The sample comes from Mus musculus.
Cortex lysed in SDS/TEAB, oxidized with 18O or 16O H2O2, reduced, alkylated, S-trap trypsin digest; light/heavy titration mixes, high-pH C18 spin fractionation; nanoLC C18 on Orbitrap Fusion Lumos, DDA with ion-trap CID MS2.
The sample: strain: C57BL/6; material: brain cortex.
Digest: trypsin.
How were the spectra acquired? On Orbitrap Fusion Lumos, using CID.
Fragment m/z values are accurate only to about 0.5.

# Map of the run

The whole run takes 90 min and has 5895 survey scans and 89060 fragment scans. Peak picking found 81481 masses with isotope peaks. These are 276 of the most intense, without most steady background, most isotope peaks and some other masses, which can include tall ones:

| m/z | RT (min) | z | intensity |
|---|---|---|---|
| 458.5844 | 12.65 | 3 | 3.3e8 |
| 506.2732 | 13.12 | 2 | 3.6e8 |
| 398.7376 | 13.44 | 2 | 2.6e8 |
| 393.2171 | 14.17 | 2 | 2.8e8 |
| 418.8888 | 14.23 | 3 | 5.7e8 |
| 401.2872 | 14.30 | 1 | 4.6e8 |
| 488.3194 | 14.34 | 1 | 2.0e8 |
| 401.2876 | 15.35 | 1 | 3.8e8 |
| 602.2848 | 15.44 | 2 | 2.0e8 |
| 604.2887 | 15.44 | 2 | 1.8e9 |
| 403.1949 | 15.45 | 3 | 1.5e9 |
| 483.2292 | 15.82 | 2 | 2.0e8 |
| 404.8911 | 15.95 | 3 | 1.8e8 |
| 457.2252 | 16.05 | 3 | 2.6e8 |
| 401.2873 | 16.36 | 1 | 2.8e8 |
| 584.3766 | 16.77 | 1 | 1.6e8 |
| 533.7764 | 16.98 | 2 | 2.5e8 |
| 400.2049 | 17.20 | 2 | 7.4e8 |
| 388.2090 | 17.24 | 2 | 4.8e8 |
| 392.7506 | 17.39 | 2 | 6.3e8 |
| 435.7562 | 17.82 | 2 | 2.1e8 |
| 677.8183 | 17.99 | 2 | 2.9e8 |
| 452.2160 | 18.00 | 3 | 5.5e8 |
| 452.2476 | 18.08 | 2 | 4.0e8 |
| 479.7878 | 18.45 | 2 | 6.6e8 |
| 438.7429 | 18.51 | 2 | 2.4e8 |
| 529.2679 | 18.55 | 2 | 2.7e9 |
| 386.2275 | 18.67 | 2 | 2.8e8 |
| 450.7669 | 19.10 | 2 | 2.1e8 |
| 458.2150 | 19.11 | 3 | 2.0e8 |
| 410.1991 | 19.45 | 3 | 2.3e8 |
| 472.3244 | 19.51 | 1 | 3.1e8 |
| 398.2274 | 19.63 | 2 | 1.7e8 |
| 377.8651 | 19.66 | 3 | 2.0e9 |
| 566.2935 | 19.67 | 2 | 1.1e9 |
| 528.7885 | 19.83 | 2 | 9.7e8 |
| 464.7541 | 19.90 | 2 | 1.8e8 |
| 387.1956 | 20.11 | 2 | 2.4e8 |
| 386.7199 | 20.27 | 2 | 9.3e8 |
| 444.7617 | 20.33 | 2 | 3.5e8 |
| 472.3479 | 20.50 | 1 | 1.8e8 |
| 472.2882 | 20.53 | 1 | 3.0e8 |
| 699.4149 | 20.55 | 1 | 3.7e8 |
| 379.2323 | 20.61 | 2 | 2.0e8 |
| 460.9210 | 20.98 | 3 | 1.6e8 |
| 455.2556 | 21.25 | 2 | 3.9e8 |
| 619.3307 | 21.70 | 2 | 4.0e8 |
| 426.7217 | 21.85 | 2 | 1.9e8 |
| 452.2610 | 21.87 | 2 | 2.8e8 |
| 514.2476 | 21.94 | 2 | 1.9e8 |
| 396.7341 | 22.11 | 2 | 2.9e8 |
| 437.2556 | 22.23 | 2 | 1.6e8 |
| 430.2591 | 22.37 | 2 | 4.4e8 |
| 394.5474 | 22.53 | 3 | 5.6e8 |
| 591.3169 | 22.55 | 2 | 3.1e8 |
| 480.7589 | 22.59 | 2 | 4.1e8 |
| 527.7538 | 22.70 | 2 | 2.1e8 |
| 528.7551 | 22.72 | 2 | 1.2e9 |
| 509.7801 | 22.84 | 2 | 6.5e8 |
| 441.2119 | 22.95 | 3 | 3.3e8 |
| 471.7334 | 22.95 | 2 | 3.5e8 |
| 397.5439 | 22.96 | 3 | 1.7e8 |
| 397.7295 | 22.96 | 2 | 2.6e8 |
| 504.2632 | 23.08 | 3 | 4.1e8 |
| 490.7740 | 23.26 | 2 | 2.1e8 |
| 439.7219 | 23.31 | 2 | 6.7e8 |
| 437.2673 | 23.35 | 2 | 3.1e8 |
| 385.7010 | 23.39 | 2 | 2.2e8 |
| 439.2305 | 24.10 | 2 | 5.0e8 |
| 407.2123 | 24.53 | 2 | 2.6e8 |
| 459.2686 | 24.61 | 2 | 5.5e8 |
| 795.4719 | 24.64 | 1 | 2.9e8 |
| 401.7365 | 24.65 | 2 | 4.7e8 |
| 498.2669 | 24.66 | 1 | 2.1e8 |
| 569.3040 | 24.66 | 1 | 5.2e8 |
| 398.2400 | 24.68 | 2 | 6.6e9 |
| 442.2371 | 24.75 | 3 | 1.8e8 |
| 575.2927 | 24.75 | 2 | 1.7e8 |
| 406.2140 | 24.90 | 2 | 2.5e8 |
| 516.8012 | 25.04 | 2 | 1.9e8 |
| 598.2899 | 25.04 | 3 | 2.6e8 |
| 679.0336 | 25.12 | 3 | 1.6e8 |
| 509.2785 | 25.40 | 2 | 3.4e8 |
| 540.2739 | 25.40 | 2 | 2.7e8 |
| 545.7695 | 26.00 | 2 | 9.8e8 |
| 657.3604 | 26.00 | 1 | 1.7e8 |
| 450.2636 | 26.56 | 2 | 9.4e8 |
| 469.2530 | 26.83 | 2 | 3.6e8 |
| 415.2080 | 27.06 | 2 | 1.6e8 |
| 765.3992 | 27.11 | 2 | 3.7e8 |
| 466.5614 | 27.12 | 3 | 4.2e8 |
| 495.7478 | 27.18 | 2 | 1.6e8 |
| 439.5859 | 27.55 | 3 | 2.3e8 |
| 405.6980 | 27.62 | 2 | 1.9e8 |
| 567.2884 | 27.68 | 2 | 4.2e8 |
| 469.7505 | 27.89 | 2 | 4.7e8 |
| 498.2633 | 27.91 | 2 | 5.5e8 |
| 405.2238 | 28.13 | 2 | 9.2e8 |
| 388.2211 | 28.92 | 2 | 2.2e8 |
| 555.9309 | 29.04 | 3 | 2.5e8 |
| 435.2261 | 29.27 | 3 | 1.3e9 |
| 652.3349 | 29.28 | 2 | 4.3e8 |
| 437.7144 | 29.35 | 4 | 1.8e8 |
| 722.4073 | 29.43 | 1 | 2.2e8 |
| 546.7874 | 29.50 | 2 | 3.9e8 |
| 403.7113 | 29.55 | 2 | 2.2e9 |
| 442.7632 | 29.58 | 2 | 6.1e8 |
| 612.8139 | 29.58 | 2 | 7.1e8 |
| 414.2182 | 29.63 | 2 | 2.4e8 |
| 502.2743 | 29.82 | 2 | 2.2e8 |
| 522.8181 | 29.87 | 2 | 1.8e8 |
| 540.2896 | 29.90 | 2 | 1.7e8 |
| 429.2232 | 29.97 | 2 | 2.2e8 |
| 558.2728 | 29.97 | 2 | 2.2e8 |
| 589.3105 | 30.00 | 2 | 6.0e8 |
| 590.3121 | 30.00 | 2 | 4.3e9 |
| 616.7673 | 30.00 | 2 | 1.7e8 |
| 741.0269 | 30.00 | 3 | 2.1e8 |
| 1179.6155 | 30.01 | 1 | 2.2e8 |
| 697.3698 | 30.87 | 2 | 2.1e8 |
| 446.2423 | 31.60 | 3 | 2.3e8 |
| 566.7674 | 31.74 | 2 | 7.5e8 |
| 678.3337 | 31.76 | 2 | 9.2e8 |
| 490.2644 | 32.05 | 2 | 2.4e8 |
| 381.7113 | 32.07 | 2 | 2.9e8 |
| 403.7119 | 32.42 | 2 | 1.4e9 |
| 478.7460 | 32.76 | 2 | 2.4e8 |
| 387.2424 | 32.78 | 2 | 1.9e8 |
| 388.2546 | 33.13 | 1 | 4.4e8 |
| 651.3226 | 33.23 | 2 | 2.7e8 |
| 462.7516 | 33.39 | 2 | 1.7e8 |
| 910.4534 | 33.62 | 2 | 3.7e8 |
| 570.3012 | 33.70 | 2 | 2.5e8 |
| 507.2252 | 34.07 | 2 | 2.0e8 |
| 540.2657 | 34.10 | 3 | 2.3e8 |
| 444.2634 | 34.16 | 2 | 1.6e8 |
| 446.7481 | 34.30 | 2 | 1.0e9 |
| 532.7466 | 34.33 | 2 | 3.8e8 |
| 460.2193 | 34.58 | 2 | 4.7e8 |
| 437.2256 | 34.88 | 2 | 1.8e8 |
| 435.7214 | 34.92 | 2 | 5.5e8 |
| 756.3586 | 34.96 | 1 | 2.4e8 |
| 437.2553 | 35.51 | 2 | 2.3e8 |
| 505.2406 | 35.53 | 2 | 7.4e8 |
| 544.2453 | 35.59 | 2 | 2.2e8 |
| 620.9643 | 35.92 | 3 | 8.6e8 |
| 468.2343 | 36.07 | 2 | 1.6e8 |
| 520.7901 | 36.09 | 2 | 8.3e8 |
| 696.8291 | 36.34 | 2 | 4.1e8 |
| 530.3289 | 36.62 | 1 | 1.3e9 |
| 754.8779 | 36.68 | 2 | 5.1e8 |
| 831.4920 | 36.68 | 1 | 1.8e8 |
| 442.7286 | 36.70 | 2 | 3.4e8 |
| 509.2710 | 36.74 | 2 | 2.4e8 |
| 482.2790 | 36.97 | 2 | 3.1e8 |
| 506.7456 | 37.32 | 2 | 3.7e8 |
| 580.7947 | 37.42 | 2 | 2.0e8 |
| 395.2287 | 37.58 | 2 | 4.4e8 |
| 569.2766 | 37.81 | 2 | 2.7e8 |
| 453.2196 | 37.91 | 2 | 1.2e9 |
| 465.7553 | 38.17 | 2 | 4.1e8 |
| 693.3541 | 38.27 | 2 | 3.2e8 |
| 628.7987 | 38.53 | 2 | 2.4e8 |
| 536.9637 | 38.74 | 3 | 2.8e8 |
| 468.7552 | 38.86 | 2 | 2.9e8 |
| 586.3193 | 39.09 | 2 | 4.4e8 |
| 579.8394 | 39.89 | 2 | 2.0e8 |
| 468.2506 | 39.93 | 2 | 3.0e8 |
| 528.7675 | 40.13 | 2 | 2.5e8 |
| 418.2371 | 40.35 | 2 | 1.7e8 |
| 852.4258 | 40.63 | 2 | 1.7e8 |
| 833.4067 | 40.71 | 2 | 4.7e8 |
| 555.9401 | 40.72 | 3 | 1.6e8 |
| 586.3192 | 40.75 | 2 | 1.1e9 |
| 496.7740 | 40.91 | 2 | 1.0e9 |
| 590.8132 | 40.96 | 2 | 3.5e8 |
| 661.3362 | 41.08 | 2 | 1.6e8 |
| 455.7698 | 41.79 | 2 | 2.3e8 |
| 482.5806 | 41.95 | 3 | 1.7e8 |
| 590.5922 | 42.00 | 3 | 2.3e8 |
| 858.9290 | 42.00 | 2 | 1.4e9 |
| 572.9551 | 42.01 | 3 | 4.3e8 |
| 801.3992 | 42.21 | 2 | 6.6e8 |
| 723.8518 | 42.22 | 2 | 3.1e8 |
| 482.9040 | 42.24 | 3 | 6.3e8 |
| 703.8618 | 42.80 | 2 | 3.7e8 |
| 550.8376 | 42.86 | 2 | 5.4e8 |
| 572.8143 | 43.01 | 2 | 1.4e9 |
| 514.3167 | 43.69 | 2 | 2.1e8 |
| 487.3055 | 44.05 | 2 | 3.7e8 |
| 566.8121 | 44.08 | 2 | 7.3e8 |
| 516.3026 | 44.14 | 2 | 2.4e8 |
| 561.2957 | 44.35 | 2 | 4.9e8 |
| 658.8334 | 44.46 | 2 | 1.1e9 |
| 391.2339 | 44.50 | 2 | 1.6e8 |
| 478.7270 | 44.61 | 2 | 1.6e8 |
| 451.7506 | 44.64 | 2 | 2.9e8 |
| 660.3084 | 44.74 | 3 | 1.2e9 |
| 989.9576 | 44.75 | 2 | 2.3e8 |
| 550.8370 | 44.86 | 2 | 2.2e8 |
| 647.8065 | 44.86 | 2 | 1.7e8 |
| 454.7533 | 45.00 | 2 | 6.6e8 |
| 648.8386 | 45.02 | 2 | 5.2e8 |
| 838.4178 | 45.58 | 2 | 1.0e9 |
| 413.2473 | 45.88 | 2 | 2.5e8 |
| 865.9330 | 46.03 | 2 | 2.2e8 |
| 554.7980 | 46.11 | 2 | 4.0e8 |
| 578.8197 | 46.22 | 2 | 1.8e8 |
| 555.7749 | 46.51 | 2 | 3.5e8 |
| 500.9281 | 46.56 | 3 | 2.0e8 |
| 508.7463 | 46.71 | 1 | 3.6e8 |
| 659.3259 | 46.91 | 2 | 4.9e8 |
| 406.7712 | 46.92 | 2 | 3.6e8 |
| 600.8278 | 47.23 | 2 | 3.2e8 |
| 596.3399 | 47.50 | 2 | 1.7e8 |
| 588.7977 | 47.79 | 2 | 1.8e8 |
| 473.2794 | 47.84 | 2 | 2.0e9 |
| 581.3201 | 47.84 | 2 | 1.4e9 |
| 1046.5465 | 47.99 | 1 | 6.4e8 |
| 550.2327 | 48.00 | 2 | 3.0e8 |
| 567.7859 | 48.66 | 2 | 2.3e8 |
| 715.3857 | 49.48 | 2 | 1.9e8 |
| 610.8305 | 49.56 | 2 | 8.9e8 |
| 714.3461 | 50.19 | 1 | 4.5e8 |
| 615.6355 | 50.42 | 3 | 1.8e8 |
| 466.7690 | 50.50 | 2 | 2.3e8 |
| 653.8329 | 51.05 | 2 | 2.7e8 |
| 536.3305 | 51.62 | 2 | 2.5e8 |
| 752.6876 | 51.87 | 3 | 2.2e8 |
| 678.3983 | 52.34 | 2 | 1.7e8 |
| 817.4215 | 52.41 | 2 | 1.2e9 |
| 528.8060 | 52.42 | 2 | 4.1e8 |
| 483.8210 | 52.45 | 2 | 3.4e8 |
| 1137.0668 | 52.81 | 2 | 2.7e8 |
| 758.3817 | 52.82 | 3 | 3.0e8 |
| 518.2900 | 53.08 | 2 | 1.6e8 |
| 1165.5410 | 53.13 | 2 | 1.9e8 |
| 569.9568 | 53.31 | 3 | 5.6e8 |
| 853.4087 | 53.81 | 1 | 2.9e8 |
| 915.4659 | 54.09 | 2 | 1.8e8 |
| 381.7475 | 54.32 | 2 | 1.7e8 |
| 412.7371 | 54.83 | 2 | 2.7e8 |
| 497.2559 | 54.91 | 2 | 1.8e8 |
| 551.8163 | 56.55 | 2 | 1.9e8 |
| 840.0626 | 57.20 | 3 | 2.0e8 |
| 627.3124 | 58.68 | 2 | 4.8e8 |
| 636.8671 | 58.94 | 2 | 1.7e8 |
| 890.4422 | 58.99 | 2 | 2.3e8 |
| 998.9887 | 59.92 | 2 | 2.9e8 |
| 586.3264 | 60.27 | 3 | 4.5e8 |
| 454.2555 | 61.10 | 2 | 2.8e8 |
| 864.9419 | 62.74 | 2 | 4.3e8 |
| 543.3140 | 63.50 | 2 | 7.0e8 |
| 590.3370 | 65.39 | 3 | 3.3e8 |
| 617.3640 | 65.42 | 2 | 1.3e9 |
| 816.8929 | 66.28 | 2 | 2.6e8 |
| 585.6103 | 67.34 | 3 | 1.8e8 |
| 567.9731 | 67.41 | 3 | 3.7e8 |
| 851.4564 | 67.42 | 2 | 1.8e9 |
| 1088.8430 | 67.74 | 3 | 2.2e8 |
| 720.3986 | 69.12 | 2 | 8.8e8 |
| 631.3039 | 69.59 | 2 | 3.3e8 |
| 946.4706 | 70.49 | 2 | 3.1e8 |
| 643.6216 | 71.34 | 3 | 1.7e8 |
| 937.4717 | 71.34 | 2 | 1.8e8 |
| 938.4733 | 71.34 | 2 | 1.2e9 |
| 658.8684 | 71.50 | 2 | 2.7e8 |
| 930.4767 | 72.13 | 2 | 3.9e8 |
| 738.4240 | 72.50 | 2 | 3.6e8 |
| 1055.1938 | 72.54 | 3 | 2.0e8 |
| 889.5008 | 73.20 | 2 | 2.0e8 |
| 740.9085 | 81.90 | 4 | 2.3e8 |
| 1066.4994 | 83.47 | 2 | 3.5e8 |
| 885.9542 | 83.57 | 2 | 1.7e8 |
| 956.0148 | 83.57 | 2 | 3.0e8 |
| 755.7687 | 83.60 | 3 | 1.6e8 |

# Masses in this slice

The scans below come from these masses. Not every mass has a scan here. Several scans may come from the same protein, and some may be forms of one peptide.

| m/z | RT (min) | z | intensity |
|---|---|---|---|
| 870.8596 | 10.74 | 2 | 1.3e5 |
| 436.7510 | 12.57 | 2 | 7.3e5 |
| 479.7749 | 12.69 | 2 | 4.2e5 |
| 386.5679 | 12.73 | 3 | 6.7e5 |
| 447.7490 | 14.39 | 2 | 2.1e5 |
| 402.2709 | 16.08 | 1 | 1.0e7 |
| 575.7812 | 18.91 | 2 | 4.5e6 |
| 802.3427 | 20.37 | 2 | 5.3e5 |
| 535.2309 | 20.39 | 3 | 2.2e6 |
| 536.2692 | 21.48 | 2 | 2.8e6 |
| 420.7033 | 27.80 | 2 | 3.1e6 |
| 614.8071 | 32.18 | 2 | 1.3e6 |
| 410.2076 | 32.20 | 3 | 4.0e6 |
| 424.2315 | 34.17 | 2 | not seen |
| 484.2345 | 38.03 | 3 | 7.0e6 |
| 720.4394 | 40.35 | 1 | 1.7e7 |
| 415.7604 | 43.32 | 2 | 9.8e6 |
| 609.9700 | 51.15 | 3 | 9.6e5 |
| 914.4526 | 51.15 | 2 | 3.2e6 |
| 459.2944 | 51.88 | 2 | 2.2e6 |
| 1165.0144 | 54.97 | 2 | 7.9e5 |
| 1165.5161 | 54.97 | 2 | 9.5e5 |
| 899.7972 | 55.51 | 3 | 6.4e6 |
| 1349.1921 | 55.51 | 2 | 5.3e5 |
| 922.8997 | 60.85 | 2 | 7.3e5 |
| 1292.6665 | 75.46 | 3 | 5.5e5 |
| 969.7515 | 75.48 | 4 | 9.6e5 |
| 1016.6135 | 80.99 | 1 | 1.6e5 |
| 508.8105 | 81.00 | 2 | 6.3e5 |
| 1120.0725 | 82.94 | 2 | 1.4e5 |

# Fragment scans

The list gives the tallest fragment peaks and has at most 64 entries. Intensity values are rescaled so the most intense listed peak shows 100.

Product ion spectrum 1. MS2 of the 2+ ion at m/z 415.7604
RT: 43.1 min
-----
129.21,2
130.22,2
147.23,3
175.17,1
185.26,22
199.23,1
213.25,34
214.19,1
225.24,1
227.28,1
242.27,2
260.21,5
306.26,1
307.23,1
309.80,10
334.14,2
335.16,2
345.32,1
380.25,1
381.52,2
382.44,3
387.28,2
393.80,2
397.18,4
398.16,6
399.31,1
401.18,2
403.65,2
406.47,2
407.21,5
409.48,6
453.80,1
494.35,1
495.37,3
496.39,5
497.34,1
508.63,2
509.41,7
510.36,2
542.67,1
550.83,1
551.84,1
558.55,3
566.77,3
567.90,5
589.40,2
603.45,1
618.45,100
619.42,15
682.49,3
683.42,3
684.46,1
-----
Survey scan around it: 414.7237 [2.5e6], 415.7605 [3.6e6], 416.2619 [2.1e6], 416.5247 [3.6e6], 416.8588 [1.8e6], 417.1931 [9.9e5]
Call: IVPNFIK
ID confidence: 0.55
Close rivals: something unlisted (prob. 0.45)
Protein: LanC-like protein 2 (Lancl2, Q9JJK2), if the peptide is right
Explained peaks: 147.23 y1 | 185.26 a2 | 213.25 b2 | 242.27 y2-18 | 260.21 y2 | 309.80 y5(2+) | 618.45 y5 | 619.42 y5 iso1

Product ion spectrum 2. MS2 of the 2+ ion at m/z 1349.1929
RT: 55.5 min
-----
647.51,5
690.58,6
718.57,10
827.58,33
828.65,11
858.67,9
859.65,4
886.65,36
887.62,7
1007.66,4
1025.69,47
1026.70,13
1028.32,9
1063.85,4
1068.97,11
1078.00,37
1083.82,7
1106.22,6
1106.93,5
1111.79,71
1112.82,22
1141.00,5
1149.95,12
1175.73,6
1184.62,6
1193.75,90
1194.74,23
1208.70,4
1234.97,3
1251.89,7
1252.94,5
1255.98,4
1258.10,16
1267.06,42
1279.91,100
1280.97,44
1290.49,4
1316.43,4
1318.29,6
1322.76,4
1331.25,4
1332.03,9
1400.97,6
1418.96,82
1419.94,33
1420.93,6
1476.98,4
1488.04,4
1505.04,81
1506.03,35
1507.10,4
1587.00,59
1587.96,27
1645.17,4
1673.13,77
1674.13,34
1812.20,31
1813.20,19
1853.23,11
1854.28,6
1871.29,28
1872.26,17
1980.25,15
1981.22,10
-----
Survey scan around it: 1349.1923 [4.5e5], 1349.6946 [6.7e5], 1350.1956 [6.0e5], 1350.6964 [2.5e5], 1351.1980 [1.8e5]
Call: RPPPAQAPAPQPAPQPAPTPSVGSSFF
ID confidence: 0.99
Protein: Synapsin-2 (Syn2, Q64332)
Explained peaks: 647.51 b6 | 690.58 a7 | 718.57 b7 | 827.58 y8 | 828.65 y8 iso1 | 858.67 a9 | 886.65 b9 | 887.62 b9 iso1 | 1007.66 y10-18 | 1025.69 y10 | 1026.70 y10 iso1 | 1028.32 b21(2+) | 1068.97 b22-18(2+) | 1078.00 b22(2+) | 1083.82 a11 | 1111.79 b11 | 1112.82 b11 iso1 | 1149.95 b24(2+) | 1175.73 y12-18 | 1193.75 y12 | 1194.74 y12 iso1 | 1251.89 a13 | 1267.06 b26(2+) | 1279.91 b13 | 1280.97 b13 iso1 | 1400.97 y14-18 | 1418.96 y14 | 1419.94 y14 iso1 | 1476.98 a15 | 1488.04 b15-17 | 1505.04 b15 | 1506.03 b15 iso1 | 1587.00 y16 | 1587.96 y16 iso1 | 1645.17 a17 | 1673.13 b17 | 1674.13 b17 iso1 | 1812.20 y18 | 1813.20 y18 iso1 | 1853.23 b19-18 | 1871.29 b19 | 1872.26 b19 iso1 | 1980.25 y20 | 1981.22 y20 iso1

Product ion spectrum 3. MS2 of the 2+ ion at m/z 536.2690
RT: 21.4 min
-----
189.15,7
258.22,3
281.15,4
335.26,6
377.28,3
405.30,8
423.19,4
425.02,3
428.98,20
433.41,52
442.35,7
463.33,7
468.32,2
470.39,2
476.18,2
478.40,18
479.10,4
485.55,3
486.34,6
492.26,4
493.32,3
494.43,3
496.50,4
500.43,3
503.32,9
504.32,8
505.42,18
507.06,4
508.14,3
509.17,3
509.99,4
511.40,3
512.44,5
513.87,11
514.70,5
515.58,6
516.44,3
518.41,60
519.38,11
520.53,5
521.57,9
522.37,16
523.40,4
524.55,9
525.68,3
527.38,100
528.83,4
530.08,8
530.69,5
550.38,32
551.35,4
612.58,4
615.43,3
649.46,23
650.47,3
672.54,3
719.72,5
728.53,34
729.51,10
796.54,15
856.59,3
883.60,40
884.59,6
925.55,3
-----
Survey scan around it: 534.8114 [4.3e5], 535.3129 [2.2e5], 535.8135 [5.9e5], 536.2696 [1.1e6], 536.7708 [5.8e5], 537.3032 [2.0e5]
Call: TSSFVSQSTK
ID confidence: 0.99
Protein: Polyglutamylase complex subunit TTLL1 (Ttll1, Q91V51)
Explained peaks: 189.15 b2 | 258.22 b3-18 | 335.26 y3 | 405.30 b4-18 | 423.19 b4 | 433.41 y8-18(2+) | 442.35 y8(2+) | 463.33 y4 | 522.37 b5 | 523.40 b5 iso1 | 527.38 p-18(2+) | 550.38 y5 | 551.35 y5 iso1 | 649.46 y6 | 650.47 y6 iso1 | 796.54 y7 | 883.60 y8 | 884.59 y8 iso1 | 925.55 b9

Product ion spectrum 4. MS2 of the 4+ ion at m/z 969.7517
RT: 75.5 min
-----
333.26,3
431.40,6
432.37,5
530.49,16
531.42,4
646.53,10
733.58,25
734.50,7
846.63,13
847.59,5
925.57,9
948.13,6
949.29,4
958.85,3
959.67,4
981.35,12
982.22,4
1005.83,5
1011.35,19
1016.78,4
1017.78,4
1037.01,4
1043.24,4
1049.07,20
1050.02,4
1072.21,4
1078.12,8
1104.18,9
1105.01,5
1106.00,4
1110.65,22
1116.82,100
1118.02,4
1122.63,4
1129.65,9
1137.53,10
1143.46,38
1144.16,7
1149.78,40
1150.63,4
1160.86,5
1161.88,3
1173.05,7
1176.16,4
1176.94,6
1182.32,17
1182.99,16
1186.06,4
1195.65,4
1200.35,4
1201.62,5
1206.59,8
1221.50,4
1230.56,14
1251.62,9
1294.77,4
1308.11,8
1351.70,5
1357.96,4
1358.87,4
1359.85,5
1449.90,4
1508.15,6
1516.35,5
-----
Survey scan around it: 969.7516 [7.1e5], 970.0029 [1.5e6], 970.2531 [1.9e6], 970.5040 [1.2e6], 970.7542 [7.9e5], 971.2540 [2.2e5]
Call: FLAVVPSLTDSSESVSGQRPNTSVEQGSGLLSTLVGEK
ID confidence: 0.99
Protein: WD repeat and FYVE domain-containing protein 3 (Wdfy3, Q6VNB8)
Explained peaks: 333.26 y3 | 431.40 b4 | 530.49 b5 | 531.42 b5 iso1 | 646.53 y6 | 733.58 y7 | 734.50 y7 iso1 | 846.63 y8 | 847.59 y8 iso1 | 958.85 y19(2+) | 959.67 y9 | 981.35 b19(2+) | 1016.78 y10 | 1037.01 y20(2+) | 1137.53 b22(2+) | 1143.46 y34-18(3+) | 1160.86 y12 | 1161.88 y12 iso1 | 1173.05 y23(2+) | 1230.56 b24(2+) | 1294.77 b25(2+)

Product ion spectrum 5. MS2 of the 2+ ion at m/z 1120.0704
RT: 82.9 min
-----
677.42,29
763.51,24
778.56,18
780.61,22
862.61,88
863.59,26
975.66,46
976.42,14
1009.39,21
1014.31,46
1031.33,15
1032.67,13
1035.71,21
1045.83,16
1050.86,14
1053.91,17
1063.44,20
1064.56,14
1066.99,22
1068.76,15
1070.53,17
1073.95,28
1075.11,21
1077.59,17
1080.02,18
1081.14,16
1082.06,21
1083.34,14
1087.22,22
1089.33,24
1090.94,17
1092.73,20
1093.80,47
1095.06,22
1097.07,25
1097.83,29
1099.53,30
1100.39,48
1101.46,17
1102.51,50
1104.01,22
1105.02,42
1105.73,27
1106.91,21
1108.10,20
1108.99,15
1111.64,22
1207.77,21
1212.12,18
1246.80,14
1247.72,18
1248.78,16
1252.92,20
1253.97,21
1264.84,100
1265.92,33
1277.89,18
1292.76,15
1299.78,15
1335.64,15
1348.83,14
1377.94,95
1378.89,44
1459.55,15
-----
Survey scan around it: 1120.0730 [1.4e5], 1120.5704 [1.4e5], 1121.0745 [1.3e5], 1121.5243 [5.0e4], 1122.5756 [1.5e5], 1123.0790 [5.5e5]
Call: LGITNLC[+47.9847]VIGGDGSLTGANLFR
ID confidence: 0.35
Close rivals: something unlisted (prob. 0.65)
Protein: ATP-dependent 6-phosphofructokinase, platelet type (Pfkp, Q9WUA3), if the peptide is right
Explained peaks: 677.42 y6 | 763.51 b7 | 778.56 y7 | 862.61 b8 | 863.59 b8 iso1 | 975.66 b9 | 1032.67 b10 | 1035.71 y10 | 1207.77 y12 | 1264.84 y13 | 1265.92 y13 iso1 | 1348.83 b14 | 1377.94 y14 | 1378.89 y14 iso1

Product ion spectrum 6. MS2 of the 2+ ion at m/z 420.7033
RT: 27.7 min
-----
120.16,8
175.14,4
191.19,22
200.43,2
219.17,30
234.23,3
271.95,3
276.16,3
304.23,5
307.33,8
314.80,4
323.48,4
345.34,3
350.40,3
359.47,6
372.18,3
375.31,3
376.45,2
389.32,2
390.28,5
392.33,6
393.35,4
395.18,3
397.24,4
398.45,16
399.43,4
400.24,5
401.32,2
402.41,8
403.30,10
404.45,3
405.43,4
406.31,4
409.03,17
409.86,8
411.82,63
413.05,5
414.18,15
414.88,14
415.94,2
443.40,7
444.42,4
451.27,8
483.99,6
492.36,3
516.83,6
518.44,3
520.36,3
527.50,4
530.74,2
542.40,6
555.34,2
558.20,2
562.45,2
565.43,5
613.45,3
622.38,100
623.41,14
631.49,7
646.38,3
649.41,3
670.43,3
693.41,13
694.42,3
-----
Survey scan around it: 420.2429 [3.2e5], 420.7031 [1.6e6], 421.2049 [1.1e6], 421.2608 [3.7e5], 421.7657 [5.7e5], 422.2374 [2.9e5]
Call: FAGNFER
ID confidence: 0.99
Protein: Rhomboid domain-containing protein 2 (Rhbdd2, Q8VEK2)
Explained peaks: 175.14 y1 | 191.19 a2 | 219.17 b2 | 276.16 b3 | 304.23 y2 | 390.28 b4 | 411.82 p-18(2+) | 451.27 y3 | 520.36 b5-17 | 565.43 y4 | 622.38 y5 | 623.41 y5 iso1 | 649.41 b6-17 | 693.41 y6 | 694.42 y6 iso1

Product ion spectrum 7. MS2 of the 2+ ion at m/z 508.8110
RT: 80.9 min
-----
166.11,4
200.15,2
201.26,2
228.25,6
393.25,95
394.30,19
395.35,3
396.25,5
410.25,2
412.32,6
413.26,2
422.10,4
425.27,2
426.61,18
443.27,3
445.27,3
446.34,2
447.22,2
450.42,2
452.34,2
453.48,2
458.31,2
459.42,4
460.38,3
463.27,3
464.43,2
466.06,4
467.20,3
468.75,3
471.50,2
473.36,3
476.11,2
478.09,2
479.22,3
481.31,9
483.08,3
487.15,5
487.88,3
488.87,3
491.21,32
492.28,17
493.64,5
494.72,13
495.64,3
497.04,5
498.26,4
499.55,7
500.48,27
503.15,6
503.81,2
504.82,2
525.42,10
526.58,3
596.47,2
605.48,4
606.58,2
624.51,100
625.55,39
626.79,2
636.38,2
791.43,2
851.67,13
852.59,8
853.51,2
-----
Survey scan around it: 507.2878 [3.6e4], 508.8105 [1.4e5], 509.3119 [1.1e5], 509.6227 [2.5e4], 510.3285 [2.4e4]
Call: VQAILVNIF
ID confidence: 0.98
Protein: Succinate--CoA ligase [ADP-forming] subunit beta, mitochondrial (Sucla2, Q9Z2I9)
Explained peaks: 166.11 y1 | 228.25 b2 | 393.25 y3 | 412.32 b4 | 413.26 b4 iso1 | 525.42 b5 | 526.58 b5 iso1 | 605.48 y5 | 624.51 b6 | 625.55 b6 iso1 | 851.67 b8 | 852.59 b8 iso1

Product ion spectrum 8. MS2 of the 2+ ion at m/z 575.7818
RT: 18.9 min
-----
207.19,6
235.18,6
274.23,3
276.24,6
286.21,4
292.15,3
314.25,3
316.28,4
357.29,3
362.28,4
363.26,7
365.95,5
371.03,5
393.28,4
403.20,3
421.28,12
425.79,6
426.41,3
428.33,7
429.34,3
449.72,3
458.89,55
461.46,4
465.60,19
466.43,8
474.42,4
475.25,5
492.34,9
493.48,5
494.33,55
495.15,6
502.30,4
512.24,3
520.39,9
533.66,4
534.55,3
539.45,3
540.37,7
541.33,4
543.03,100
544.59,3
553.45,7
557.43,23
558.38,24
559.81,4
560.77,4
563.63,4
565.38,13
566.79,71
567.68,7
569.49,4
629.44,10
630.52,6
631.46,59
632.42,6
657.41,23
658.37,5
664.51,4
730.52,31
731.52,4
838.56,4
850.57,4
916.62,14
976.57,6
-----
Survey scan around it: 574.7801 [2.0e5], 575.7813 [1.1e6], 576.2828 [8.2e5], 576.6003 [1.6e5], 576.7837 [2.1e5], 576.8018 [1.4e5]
Call: YAGEVHGM[Oxidation]IR with an M+2 precursor
ID confidence: 0.75
Close rivals: something unlisted (prob. 0.25)
Protein: Phosphatidylinositol 4-kinase alpha (Pi4ka, E9Q3L2), if the peptide is right
Explained peaks: 207.19 a2 | 235.18 b2 | 274.23 b3-18 | 292.15 b3 | 393.28 a4 | 403.20 b4-18 | 421.28 b4 | 474.42 y4-18 | 492.34 y4 | 502.30 b5-18 | 520.39 b5 | 629.44 y5 | 657.41 b6 | 658.37 b6 iso1

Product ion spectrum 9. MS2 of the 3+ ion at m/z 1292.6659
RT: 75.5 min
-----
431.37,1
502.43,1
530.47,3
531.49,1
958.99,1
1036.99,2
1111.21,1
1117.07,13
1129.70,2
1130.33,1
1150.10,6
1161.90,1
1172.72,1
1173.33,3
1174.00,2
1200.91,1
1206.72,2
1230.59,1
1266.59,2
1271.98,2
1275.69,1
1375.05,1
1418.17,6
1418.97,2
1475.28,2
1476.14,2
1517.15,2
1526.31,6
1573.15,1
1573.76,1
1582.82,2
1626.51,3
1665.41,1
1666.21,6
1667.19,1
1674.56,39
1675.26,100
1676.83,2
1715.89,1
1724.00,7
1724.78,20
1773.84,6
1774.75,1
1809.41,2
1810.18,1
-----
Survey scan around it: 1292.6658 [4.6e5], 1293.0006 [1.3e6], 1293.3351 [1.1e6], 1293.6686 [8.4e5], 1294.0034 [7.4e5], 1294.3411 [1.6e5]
Call: FLAVVPSLTDSSESVSGQRPNTSVEQGSGLLSTLVGEK
ID confidence: 0.90
Protein: WD repeat and FYVE domain-containing protein 3 (Wdfy3, Q6VNB8)
Explained peaks: 530.47 b5 | 531.49 b5 iso1 | 1676.83 b17

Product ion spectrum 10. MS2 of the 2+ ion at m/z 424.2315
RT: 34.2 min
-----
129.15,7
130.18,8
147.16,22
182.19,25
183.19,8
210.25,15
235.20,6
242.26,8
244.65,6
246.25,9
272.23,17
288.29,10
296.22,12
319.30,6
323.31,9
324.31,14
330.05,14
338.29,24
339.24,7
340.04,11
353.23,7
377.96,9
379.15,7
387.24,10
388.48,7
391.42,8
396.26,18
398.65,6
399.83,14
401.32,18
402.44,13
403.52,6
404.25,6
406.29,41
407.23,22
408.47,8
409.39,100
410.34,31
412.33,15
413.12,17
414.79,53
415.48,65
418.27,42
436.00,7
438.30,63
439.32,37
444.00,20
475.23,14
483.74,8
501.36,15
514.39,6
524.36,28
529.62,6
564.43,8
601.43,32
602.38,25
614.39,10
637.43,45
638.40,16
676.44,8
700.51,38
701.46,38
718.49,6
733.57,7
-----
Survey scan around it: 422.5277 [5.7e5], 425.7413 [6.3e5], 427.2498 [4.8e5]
Call: [Gln->pyro-Glu]-QVLDYVK
ID confidence: 0.98
Protein: FERM, ARHGEF and pleckstrin domain-containing protein 1 (Farp1, F8VPU2)
Explained peaks: 129.15 y1-18 | 130.18 y1-17 | 147.16 y1 | 246.25 y2 | 296.22 a3 | 319.30 y5(2+) | 324.31 b3 | 409.39 y3 | 410.34 y3 iso1 | 415.48 p-18(2+) | 524.36 y4 | 637.43 y5 | 638.40 y5 iso1 | 701.46 b6 | 718.49 y6-18

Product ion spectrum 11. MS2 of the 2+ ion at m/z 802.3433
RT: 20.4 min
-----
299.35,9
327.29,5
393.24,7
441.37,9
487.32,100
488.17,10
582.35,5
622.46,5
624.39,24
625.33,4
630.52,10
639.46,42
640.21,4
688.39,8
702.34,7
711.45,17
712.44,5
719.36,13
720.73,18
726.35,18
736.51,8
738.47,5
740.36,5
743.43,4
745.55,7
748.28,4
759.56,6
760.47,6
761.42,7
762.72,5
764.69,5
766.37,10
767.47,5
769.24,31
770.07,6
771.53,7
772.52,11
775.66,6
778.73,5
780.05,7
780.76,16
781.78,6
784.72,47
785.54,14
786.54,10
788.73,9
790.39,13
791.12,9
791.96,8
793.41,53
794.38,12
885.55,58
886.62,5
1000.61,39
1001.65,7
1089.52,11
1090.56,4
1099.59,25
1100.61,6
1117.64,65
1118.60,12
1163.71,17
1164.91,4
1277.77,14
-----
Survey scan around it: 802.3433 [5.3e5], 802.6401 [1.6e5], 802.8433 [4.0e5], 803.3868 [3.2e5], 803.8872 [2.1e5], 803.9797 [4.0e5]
Call: YYNYDSSSHPQSR
ID confidence: 0.99
Protein: Non-lysosomal glucosylceramidase (Gba2, Q69ZF3)
Explained peaks: 299.35 a2 | 327.29 b2 | 441.37 b3 | 487.32 y4 | 488.17 y4 iso1 | 582.35 y10(2+) | 624.39 y5 | 625.33 y5 iso1 | 630.52 y11-18(2+) | 639.46 y11(2+) | 702.34 b5-17 | 711.45 y6 | 712.44 y6 iso1 | 719.36 b5 | 793.41 p-18(2+) | 885.55 y8 | 886.62 y8 iso1 | 1000.61 y9 | 1001.65 y9 iso1 | 1089.52 a9 | 1099.59 b9-18 | 1117.64 b9 | 1118.60 b9 iso1 | 1163.71 y10 | 1277.77 y11

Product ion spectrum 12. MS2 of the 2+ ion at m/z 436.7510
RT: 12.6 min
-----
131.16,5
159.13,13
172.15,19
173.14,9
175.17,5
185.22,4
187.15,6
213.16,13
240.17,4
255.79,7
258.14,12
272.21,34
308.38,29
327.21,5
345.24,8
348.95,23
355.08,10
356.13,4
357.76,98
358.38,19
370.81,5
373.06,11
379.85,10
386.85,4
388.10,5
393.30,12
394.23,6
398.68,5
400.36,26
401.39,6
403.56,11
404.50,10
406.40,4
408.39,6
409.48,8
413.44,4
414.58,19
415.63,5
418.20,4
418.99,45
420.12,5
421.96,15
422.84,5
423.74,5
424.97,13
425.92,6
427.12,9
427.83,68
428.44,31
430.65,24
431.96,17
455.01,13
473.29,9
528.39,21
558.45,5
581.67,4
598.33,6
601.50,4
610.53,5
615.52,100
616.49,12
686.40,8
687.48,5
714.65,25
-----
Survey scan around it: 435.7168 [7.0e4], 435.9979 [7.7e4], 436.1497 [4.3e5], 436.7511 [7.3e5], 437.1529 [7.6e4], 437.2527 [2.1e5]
Call: SAVSQKPR
ID confidence: 0.99
Protein: Carboxy-terminal domain RNA polymerase II polypeptide A small phosphatase 1 (Ctdsp1, P58466)
Explained peaks: 131.16 a2 | 159.13 b2 | 175.17 y1 | 240.17 b3-18 | 258.14 b3 | 272.21 y2 | 308.38 y5(2+) | 327.21 b4-18 | 345.24 b4 | 357.76 y6(2+) | 393.30 y7(2+) | 400.36 y3 | 401.39 y3 iso1 | 427.83 p-18(2+) | 473.29 b5 | 528.39 y4 | 598.33 y5-17 | 601.50 b6 | 615.52 y5 | 616.49 y5 iso1

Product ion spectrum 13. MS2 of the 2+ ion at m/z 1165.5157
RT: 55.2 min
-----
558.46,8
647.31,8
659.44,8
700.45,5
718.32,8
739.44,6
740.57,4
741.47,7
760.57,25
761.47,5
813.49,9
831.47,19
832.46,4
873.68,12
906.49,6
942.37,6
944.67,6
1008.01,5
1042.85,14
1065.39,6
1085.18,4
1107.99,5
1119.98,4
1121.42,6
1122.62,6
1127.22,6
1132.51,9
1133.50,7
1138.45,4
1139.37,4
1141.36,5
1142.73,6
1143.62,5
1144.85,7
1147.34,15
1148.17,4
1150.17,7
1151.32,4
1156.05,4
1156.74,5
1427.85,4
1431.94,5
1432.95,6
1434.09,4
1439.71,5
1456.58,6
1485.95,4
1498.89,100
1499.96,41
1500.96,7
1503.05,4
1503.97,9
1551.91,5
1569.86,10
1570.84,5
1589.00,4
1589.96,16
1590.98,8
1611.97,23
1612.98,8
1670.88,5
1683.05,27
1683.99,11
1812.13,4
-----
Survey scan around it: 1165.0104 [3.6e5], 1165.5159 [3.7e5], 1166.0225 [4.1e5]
Call: TDDDAEAICSM[+15.9949]CNALTTAQIVK with an M+1 precursor
ID confidence: 0.90
Protein: Unconventional myosin-Va (Myo5a, Q99104)
Explained peaks: 558.46 y5 | 647.31 b6 | 659.44 y6 | 700.45 b7-18 | 718.32 b7 | 760.57 y7 | 761.47 y7 iso1 | 813.49 b8-18 | 831.47 b8 | 832.46 b8 iso1 | 873.68 y8 | 944.67 y9 | 1144.85 y11-17 | 1439.71 b14-17 | 1456.58 b14 | 1498.89 y14 | 1499.96 y14 iso1 | 1569.86 b15 | 1570.84 b15 iso1 | 1611.97 y15 | 1612.98 y15 iso1 | 1670.88 b16 | 1683.05 y16 | 1683.99 y16 iso1 | 1812.13 y17

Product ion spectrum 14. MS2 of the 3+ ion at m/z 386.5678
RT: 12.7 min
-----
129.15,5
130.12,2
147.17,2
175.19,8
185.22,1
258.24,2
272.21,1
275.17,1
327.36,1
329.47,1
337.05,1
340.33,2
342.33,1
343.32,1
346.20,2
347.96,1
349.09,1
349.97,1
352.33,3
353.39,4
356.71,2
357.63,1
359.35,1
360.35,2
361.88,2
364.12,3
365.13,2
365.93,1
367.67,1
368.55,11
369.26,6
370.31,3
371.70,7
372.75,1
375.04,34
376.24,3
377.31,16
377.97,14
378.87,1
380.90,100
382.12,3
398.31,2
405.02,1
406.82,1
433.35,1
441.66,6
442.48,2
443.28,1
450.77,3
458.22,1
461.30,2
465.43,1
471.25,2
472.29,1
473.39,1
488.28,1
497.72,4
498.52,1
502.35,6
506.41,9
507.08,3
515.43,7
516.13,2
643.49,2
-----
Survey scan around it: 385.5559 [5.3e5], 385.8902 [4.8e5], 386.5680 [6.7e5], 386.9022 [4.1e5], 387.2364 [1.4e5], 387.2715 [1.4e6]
Call: unknown

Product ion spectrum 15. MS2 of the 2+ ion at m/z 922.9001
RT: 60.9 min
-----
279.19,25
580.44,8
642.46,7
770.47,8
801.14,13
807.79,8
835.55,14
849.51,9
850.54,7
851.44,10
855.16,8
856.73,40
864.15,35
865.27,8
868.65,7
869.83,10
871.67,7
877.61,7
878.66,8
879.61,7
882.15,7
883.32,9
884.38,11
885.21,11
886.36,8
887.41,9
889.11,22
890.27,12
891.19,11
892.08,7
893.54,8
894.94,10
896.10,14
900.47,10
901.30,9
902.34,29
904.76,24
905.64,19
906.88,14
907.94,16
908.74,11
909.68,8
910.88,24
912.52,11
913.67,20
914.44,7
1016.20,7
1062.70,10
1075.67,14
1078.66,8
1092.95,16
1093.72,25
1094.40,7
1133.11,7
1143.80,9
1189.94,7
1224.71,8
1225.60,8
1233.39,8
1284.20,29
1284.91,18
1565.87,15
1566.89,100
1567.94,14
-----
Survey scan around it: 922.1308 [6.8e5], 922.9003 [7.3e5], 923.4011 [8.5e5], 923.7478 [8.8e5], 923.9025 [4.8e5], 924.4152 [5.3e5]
Call: TYDM[Oxidation]IQYYQNDIPY with an M+2 precursor
ID confidence: 0.50
Close rivals: something unlisted (prob. 0.50)
Protein: Phosphatidylinositol 4-kinase alpha (Pi4ka, E9Q3L2), if the peptide is right
Explained peaks: 279.19 y2 | 912.52 y7 | 1075.67 y8 | 1094.40 b8

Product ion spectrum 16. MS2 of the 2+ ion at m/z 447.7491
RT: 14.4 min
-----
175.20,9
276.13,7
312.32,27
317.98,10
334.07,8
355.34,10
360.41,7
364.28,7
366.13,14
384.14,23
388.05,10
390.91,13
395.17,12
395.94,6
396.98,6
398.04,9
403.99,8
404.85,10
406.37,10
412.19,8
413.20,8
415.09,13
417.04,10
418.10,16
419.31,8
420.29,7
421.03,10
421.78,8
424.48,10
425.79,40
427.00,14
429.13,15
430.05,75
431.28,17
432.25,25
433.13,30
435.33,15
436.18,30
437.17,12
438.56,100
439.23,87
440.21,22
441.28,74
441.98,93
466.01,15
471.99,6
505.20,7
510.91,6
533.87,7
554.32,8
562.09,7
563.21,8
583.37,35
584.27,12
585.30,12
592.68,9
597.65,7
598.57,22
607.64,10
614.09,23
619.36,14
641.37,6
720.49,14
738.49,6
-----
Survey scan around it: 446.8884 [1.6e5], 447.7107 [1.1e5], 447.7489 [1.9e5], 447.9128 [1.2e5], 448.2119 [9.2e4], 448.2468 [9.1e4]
Call: RPSLEHR
ID confidence: 0.99
Protein: Fibroblast growth factor receptor substrate 2 (Frs2, Q8C180)
Explained peaks: 175.20 y1 | 312.32 y2 | 438.56 p-18(2+) | 441.28 y3 | 554.32 y4 | 583.37 b5 | 584.27 b5 iso1 | 641.37 y5 | 720.49 b6 | 738.49 y6

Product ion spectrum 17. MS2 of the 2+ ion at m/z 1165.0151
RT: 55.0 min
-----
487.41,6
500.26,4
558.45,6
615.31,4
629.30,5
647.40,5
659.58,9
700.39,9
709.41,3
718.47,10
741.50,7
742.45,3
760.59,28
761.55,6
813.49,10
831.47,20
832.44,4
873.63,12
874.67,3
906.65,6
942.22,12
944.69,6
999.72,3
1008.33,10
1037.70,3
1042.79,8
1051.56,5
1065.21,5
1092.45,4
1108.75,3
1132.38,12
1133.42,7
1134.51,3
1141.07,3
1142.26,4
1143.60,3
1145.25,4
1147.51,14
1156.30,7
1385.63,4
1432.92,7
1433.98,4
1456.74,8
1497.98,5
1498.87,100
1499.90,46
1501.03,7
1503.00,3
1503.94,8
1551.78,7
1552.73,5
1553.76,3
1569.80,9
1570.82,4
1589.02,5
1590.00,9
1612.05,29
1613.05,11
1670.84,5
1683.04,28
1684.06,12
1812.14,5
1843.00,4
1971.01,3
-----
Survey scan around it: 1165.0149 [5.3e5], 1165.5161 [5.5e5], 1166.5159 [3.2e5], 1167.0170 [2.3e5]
Call: TDDDAEAICSM[+15.9949]CNALTTAQIVK
ID confidence: 0.90
Protein: Unconventional myosin-Va (Myo5a, Q99104)
Explained peaks: 487.41 y4 | 500.26 b5-18 | 558.45 y5 | 629.30 b6-18 | 647.40 b6 | 659.58 y6 | 700.39 b7-18 | 718.47 b7 | 760.59 y7 | 761.55 y7 iso1 | 813.49 b8-18 | 831.47 b8 | 832.44 b8 iso1 | 873.63 y8 | 874.67 y8 iso1 | 942.22 y18(2+) | 944.69 y9 | 999.72 y19(2+) | 1156.30 p-18(2+) | 1385.63 b13 | 1456.74 b14 | 1498.87 y14 | 1499.90 y14 iso1 | 1551.78 b15-18 | 1569.80 b15 | 1570.82 b15 iso1 | 1612.05 y15 | 1613.05 y15 iso1 | 1670.84 b16 | 1683.04 y16 | 1684.06 y16 iso1 | 1812.14 y17 | 1843.00 b18 | 1971.01 b19

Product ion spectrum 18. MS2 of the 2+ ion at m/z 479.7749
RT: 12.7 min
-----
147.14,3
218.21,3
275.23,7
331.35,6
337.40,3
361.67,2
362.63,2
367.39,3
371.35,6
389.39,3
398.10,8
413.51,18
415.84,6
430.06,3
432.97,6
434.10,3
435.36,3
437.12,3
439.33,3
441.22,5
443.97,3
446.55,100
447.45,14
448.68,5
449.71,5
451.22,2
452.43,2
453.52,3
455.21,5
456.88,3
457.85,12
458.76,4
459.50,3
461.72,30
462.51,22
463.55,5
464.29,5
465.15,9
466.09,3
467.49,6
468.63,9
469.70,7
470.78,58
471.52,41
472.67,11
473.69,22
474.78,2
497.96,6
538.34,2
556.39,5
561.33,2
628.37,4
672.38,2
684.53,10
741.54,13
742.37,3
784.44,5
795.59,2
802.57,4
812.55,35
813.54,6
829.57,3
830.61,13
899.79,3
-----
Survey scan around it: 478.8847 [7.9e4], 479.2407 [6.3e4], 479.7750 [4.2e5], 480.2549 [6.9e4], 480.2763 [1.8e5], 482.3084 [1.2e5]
Call: RLQGTQGAK
ID confidence: 0.99
Protein: Serine/threonine-protein phosphatase 2A 56 kDa regulatory subunit beta isoform (Ppp2r5b, Q6PD28)
Explained peaks: 147.14 y1 | 218.21 y2 | 275.23 y3 | 470.78 p-18(2+) | 538.34 b5-18 | 556.39 b5 | 561.33 y6 | 684.53 b6 | 741.54 b7 | 742.37 b7 iso1 | 795.59 b8-17 | 802.57 y8 | 812.55 b8 | 813.54 b8 iso1

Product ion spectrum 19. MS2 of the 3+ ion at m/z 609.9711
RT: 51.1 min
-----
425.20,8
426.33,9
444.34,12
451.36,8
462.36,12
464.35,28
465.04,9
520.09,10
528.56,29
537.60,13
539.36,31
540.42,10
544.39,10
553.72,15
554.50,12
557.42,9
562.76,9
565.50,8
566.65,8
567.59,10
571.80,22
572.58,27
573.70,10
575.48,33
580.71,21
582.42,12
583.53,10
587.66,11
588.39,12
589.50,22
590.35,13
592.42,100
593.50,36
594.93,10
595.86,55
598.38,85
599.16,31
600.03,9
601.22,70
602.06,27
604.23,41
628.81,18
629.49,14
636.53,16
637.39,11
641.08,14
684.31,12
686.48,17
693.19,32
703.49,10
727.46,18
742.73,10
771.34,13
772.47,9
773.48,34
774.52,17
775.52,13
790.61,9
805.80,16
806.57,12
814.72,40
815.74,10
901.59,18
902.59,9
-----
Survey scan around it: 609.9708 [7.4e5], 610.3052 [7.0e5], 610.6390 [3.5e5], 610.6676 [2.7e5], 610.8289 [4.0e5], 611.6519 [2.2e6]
Call: SLSGVQNQLQSFNSYR
ID confidence: 0.99
Protein: Spectrin beta chain (Sptbn2, Q68FG2)
Explained peaks: 426.33 b5-18 | 444.34 b5 | 464.35 b9(2+) | 528.56 b10(2+) | 539.36 y4 | 540.42 y4 iso1 | 604.23 p-18(3+) | 686.48 y5 or b7 | 693.19 y11(2+) | 742.73 y12(2+) | 773.48 y6 | 774.52 y6 iso1 | 814.72 y14(2+) | 901.59 y7 | 902.59 y7 iso1

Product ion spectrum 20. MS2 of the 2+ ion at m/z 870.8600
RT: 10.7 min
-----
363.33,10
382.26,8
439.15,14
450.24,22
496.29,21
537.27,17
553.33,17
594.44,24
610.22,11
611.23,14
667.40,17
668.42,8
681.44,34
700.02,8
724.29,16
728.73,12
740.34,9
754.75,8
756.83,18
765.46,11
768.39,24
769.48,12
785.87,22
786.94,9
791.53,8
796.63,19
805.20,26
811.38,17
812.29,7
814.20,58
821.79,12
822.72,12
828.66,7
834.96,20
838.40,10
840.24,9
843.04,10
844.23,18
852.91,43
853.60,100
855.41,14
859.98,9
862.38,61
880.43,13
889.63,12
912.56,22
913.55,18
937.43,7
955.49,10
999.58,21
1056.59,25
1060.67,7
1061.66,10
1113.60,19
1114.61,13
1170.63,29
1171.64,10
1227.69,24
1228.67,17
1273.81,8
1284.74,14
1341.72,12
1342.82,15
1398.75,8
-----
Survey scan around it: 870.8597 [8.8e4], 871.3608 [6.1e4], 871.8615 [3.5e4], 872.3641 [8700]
Call: GGGGGGGGGGGGGSGSSSGSSTSR
ID confidence: 0.99
Protein: Phosphatidylinositol 4-kinase alpha (Pi4ka, E9Q3L2)
Explained peaks: 363.33 y3 | 382.26 b7-18 | 450.24 y4 | 496.29 b9-18 | 537.27 y5 | 553.33 b10-18 | 594.44 y6 | 667.40 b12-18 | 668.42 b12-18 iso1 | 681.44 y7 | 700.02 y18(2+) | 768.39 y8 | 769.48 y8 iso1 | 811.38 b14-18 | 812.29 b14-18 iso1 | 814.20 y22(2+) | 855.41 y9 | 912.56 y10 | 955.49 b16-18 | 999.58 y11 | 1056.59 y12 | 1060.67 b17 | 1113.60 y13 | 1114.61 y13 iso1 | 1170.63 y14 | 1171.64 y14 iso1 | 1227.69 y15 | 1228.67 y15 iso1 | 1284.74 y16 | 1341.72 y17 | 1398.75 y18

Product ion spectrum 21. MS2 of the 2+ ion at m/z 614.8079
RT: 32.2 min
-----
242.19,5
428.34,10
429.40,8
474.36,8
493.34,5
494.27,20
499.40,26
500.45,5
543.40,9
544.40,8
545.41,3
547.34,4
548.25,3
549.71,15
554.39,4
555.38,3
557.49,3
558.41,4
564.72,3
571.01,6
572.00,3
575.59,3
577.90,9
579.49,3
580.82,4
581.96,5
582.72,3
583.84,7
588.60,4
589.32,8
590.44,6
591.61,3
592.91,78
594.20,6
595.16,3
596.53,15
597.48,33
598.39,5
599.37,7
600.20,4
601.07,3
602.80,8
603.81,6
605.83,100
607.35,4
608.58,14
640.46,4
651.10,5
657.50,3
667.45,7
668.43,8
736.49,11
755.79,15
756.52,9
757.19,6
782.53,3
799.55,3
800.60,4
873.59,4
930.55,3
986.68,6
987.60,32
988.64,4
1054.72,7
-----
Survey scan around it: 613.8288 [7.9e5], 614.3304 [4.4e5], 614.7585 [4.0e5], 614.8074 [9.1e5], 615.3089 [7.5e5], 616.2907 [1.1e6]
Call: LQGGHFDLADR
ID confidence: 0.99
Protein: WD repeat and FYVE domain-containing protein 3 (Wdfy3, Q6VNB8)
Explained peaks: 242.19 b2 | 428.34 y7-18(2+) | 474.36 y4 | 493.34 b5 | 494.27 y9(2+) | 589.32 y5 | 605.83 p-18(2+) | 640.46 b6 | 736.49 y6 | 873.59 y7 | 930.55 y8 | 987.60 y9 | 988.64 y9 iso1 | 1054.72 b10

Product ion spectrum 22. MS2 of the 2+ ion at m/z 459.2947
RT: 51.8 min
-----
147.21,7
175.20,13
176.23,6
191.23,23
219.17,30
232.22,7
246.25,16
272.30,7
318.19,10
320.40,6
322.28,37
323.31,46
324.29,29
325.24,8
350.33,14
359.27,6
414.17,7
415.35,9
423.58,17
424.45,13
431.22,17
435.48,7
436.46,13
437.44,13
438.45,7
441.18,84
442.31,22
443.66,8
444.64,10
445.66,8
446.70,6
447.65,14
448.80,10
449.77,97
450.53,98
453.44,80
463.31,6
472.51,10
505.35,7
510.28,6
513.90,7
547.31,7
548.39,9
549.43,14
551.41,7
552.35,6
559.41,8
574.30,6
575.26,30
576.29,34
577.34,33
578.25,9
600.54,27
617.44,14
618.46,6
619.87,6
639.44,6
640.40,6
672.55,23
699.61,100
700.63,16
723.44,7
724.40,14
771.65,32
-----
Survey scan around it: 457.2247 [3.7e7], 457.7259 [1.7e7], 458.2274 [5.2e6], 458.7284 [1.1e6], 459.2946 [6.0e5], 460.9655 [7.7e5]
Call: AFVQILVK
ID confidence: 0.99
Protein: WD repeat and FYVE domain-containing protein 3 (Wdfy3, Q6VNB8)
Explained peaks: 147.21 y1 | 191.23 a2 | 219.17 b2 | 246.25 y2 | 318.19 b3 | 350.33 y6(2+) | 359.27 y3 | 450.53 p-18(2+) | 472.51 y4 | 559.41 b5 | 600.54 y5 | 672.55 b6 | 699.61 y6 | 700.63 y6 iso1 | 771.65 b7

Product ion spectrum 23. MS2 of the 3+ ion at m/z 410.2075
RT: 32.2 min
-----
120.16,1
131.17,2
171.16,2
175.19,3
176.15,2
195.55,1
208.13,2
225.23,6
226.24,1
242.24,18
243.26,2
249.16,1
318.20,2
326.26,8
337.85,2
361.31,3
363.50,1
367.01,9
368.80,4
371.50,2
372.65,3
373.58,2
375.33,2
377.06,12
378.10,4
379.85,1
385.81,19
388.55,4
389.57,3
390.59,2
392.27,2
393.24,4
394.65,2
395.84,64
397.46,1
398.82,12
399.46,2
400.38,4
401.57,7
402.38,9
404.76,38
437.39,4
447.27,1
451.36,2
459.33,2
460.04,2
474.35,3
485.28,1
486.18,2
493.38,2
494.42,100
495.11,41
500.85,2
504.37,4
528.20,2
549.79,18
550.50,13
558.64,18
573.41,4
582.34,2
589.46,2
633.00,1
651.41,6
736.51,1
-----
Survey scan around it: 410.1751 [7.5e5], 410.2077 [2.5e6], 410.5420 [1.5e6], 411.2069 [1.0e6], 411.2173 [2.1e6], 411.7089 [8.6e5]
The same neutral mass as scan 21, in a different charge state and at about the same time. Recurring here: that scan's b2, b5, y4, y5 and y9(2+).
Call: LQGGHFDLADR
ID confidence: 0.99
Protein: WD repeat and FYVE domain-containing protein 3 (Wdfy3, Q6VNB8)
Explained peaks: 175.19 y1 | 242.24 b2 | 361.31 y3 | 368.80 y6(2+) | 437.39 y7(2+) | 474.35 y4 | 493.38 b5 | 494.42 y9(2+) | 558.64 y10(2+) | 589.46 y5

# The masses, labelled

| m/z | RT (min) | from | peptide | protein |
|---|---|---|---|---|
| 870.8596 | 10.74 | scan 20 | GGGGGGGGGGGGGSGSSSGSSTSR | Pi4ka |
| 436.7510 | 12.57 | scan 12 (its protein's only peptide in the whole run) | SAVSQKPR | Ctdsp1 (rests on one peptide) |
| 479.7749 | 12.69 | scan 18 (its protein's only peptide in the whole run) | RLQGTQGAK | Ppp2r5b (rests on one peptide) |
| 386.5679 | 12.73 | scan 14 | unknown | - |
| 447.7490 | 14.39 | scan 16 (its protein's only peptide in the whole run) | RPSLEHR | Frs2 (rests on one peptide) |
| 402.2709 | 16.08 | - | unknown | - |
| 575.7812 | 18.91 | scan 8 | YAGEVHGM[Oxidation]IR with an M+2 precursor (uncertain) | Pi4ka, if the peptide is right |
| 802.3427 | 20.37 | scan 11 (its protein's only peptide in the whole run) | YYNYDSSSHPQSR | Gba2 (rests on one peptide) |
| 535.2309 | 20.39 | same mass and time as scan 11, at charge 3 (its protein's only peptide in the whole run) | YYNYDSSSHPQSR | Gba2 (rests on one peptide) |
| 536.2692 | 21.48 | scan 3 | TSSFVSQSTK | Ttll1 |
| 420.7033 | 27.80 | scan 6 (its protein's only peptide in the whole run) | FAGNFER | Rhbdd2 (rests on one peptide) |
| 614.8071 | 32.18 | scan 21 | LQGGHFDLADR | Wdfy3 |
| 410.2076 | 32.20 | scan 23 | LQGGHFDLADR | Wdfy3 |
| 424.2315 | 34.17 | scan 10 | [Gln->pyro-Glu]-QVLDYVK | Farp1 |
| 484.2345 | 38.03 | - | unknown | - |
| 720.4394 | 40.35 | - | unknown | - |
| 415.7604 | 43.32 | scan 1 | IVPNFIK (uncertain) | Lancl2, if the peptide is right |
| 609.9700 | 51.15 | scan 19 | SLSGVQNQLQSFNSYR | Sptbn2 |
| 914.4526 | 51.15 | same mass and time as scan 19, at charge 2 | SLSGVQNQLQSFNSYR | Sptbn2 |
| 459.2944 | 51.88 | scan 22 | AFVQILVK | Wdfy3 |
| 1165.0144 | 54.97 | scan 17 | TDDDAEAICSM[+15.9949]CNALTTAQIVK | Myo5a |
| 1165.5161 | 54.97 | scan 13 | TDDDAEAICSM[+15.9949]CNALTTAQIVK with an M+1 precursor | Myo5a |
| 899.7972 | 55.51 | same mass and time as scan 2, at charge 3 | RPPPAQAPAPQPAPQPAPTPSVGSSFF | Syn2 |
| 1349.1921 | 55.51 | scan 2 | RPPPAQAPAPQPAPQPAPTPSVGSSFF | Syn2 |
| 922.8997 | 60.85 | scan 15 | TYDM[Oxidation]IQYYQNDIPY with an M+2 precursor (uncertain) | Pi4ka, if the peptide is right |
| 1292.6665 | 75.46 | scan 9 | FLAVVPSLTDSSESVSGQRPNTSVEQGSGLLSTLVGEK | Wdfy3 |
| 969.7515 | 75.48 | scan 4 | FLAVVPSLTDSSESVSGQRPNTSVEQGSGLLSTLVGEK | Wdfy3 |
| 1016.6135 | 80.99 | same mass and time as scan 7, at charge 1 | VQAILVNIF | Sucla2 |
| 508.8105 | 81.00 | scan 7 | VQAILVNIF | Sucla2 |
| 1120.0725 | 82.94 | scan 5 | LGITNLC[+47.9847]VIGGDGSLTGANLFR (only a guess) | Pfkp, if the peptide is right |

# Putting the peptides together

- Scans 4, 9, 21, 22 and 23: 3 peptides of WD repeat and FYVE domain-containing protein 3 (Wdfy3, Q6VNB8). These scans cover residues 189-196, 2637-2674 and 2795-2805 of its 3508 residues.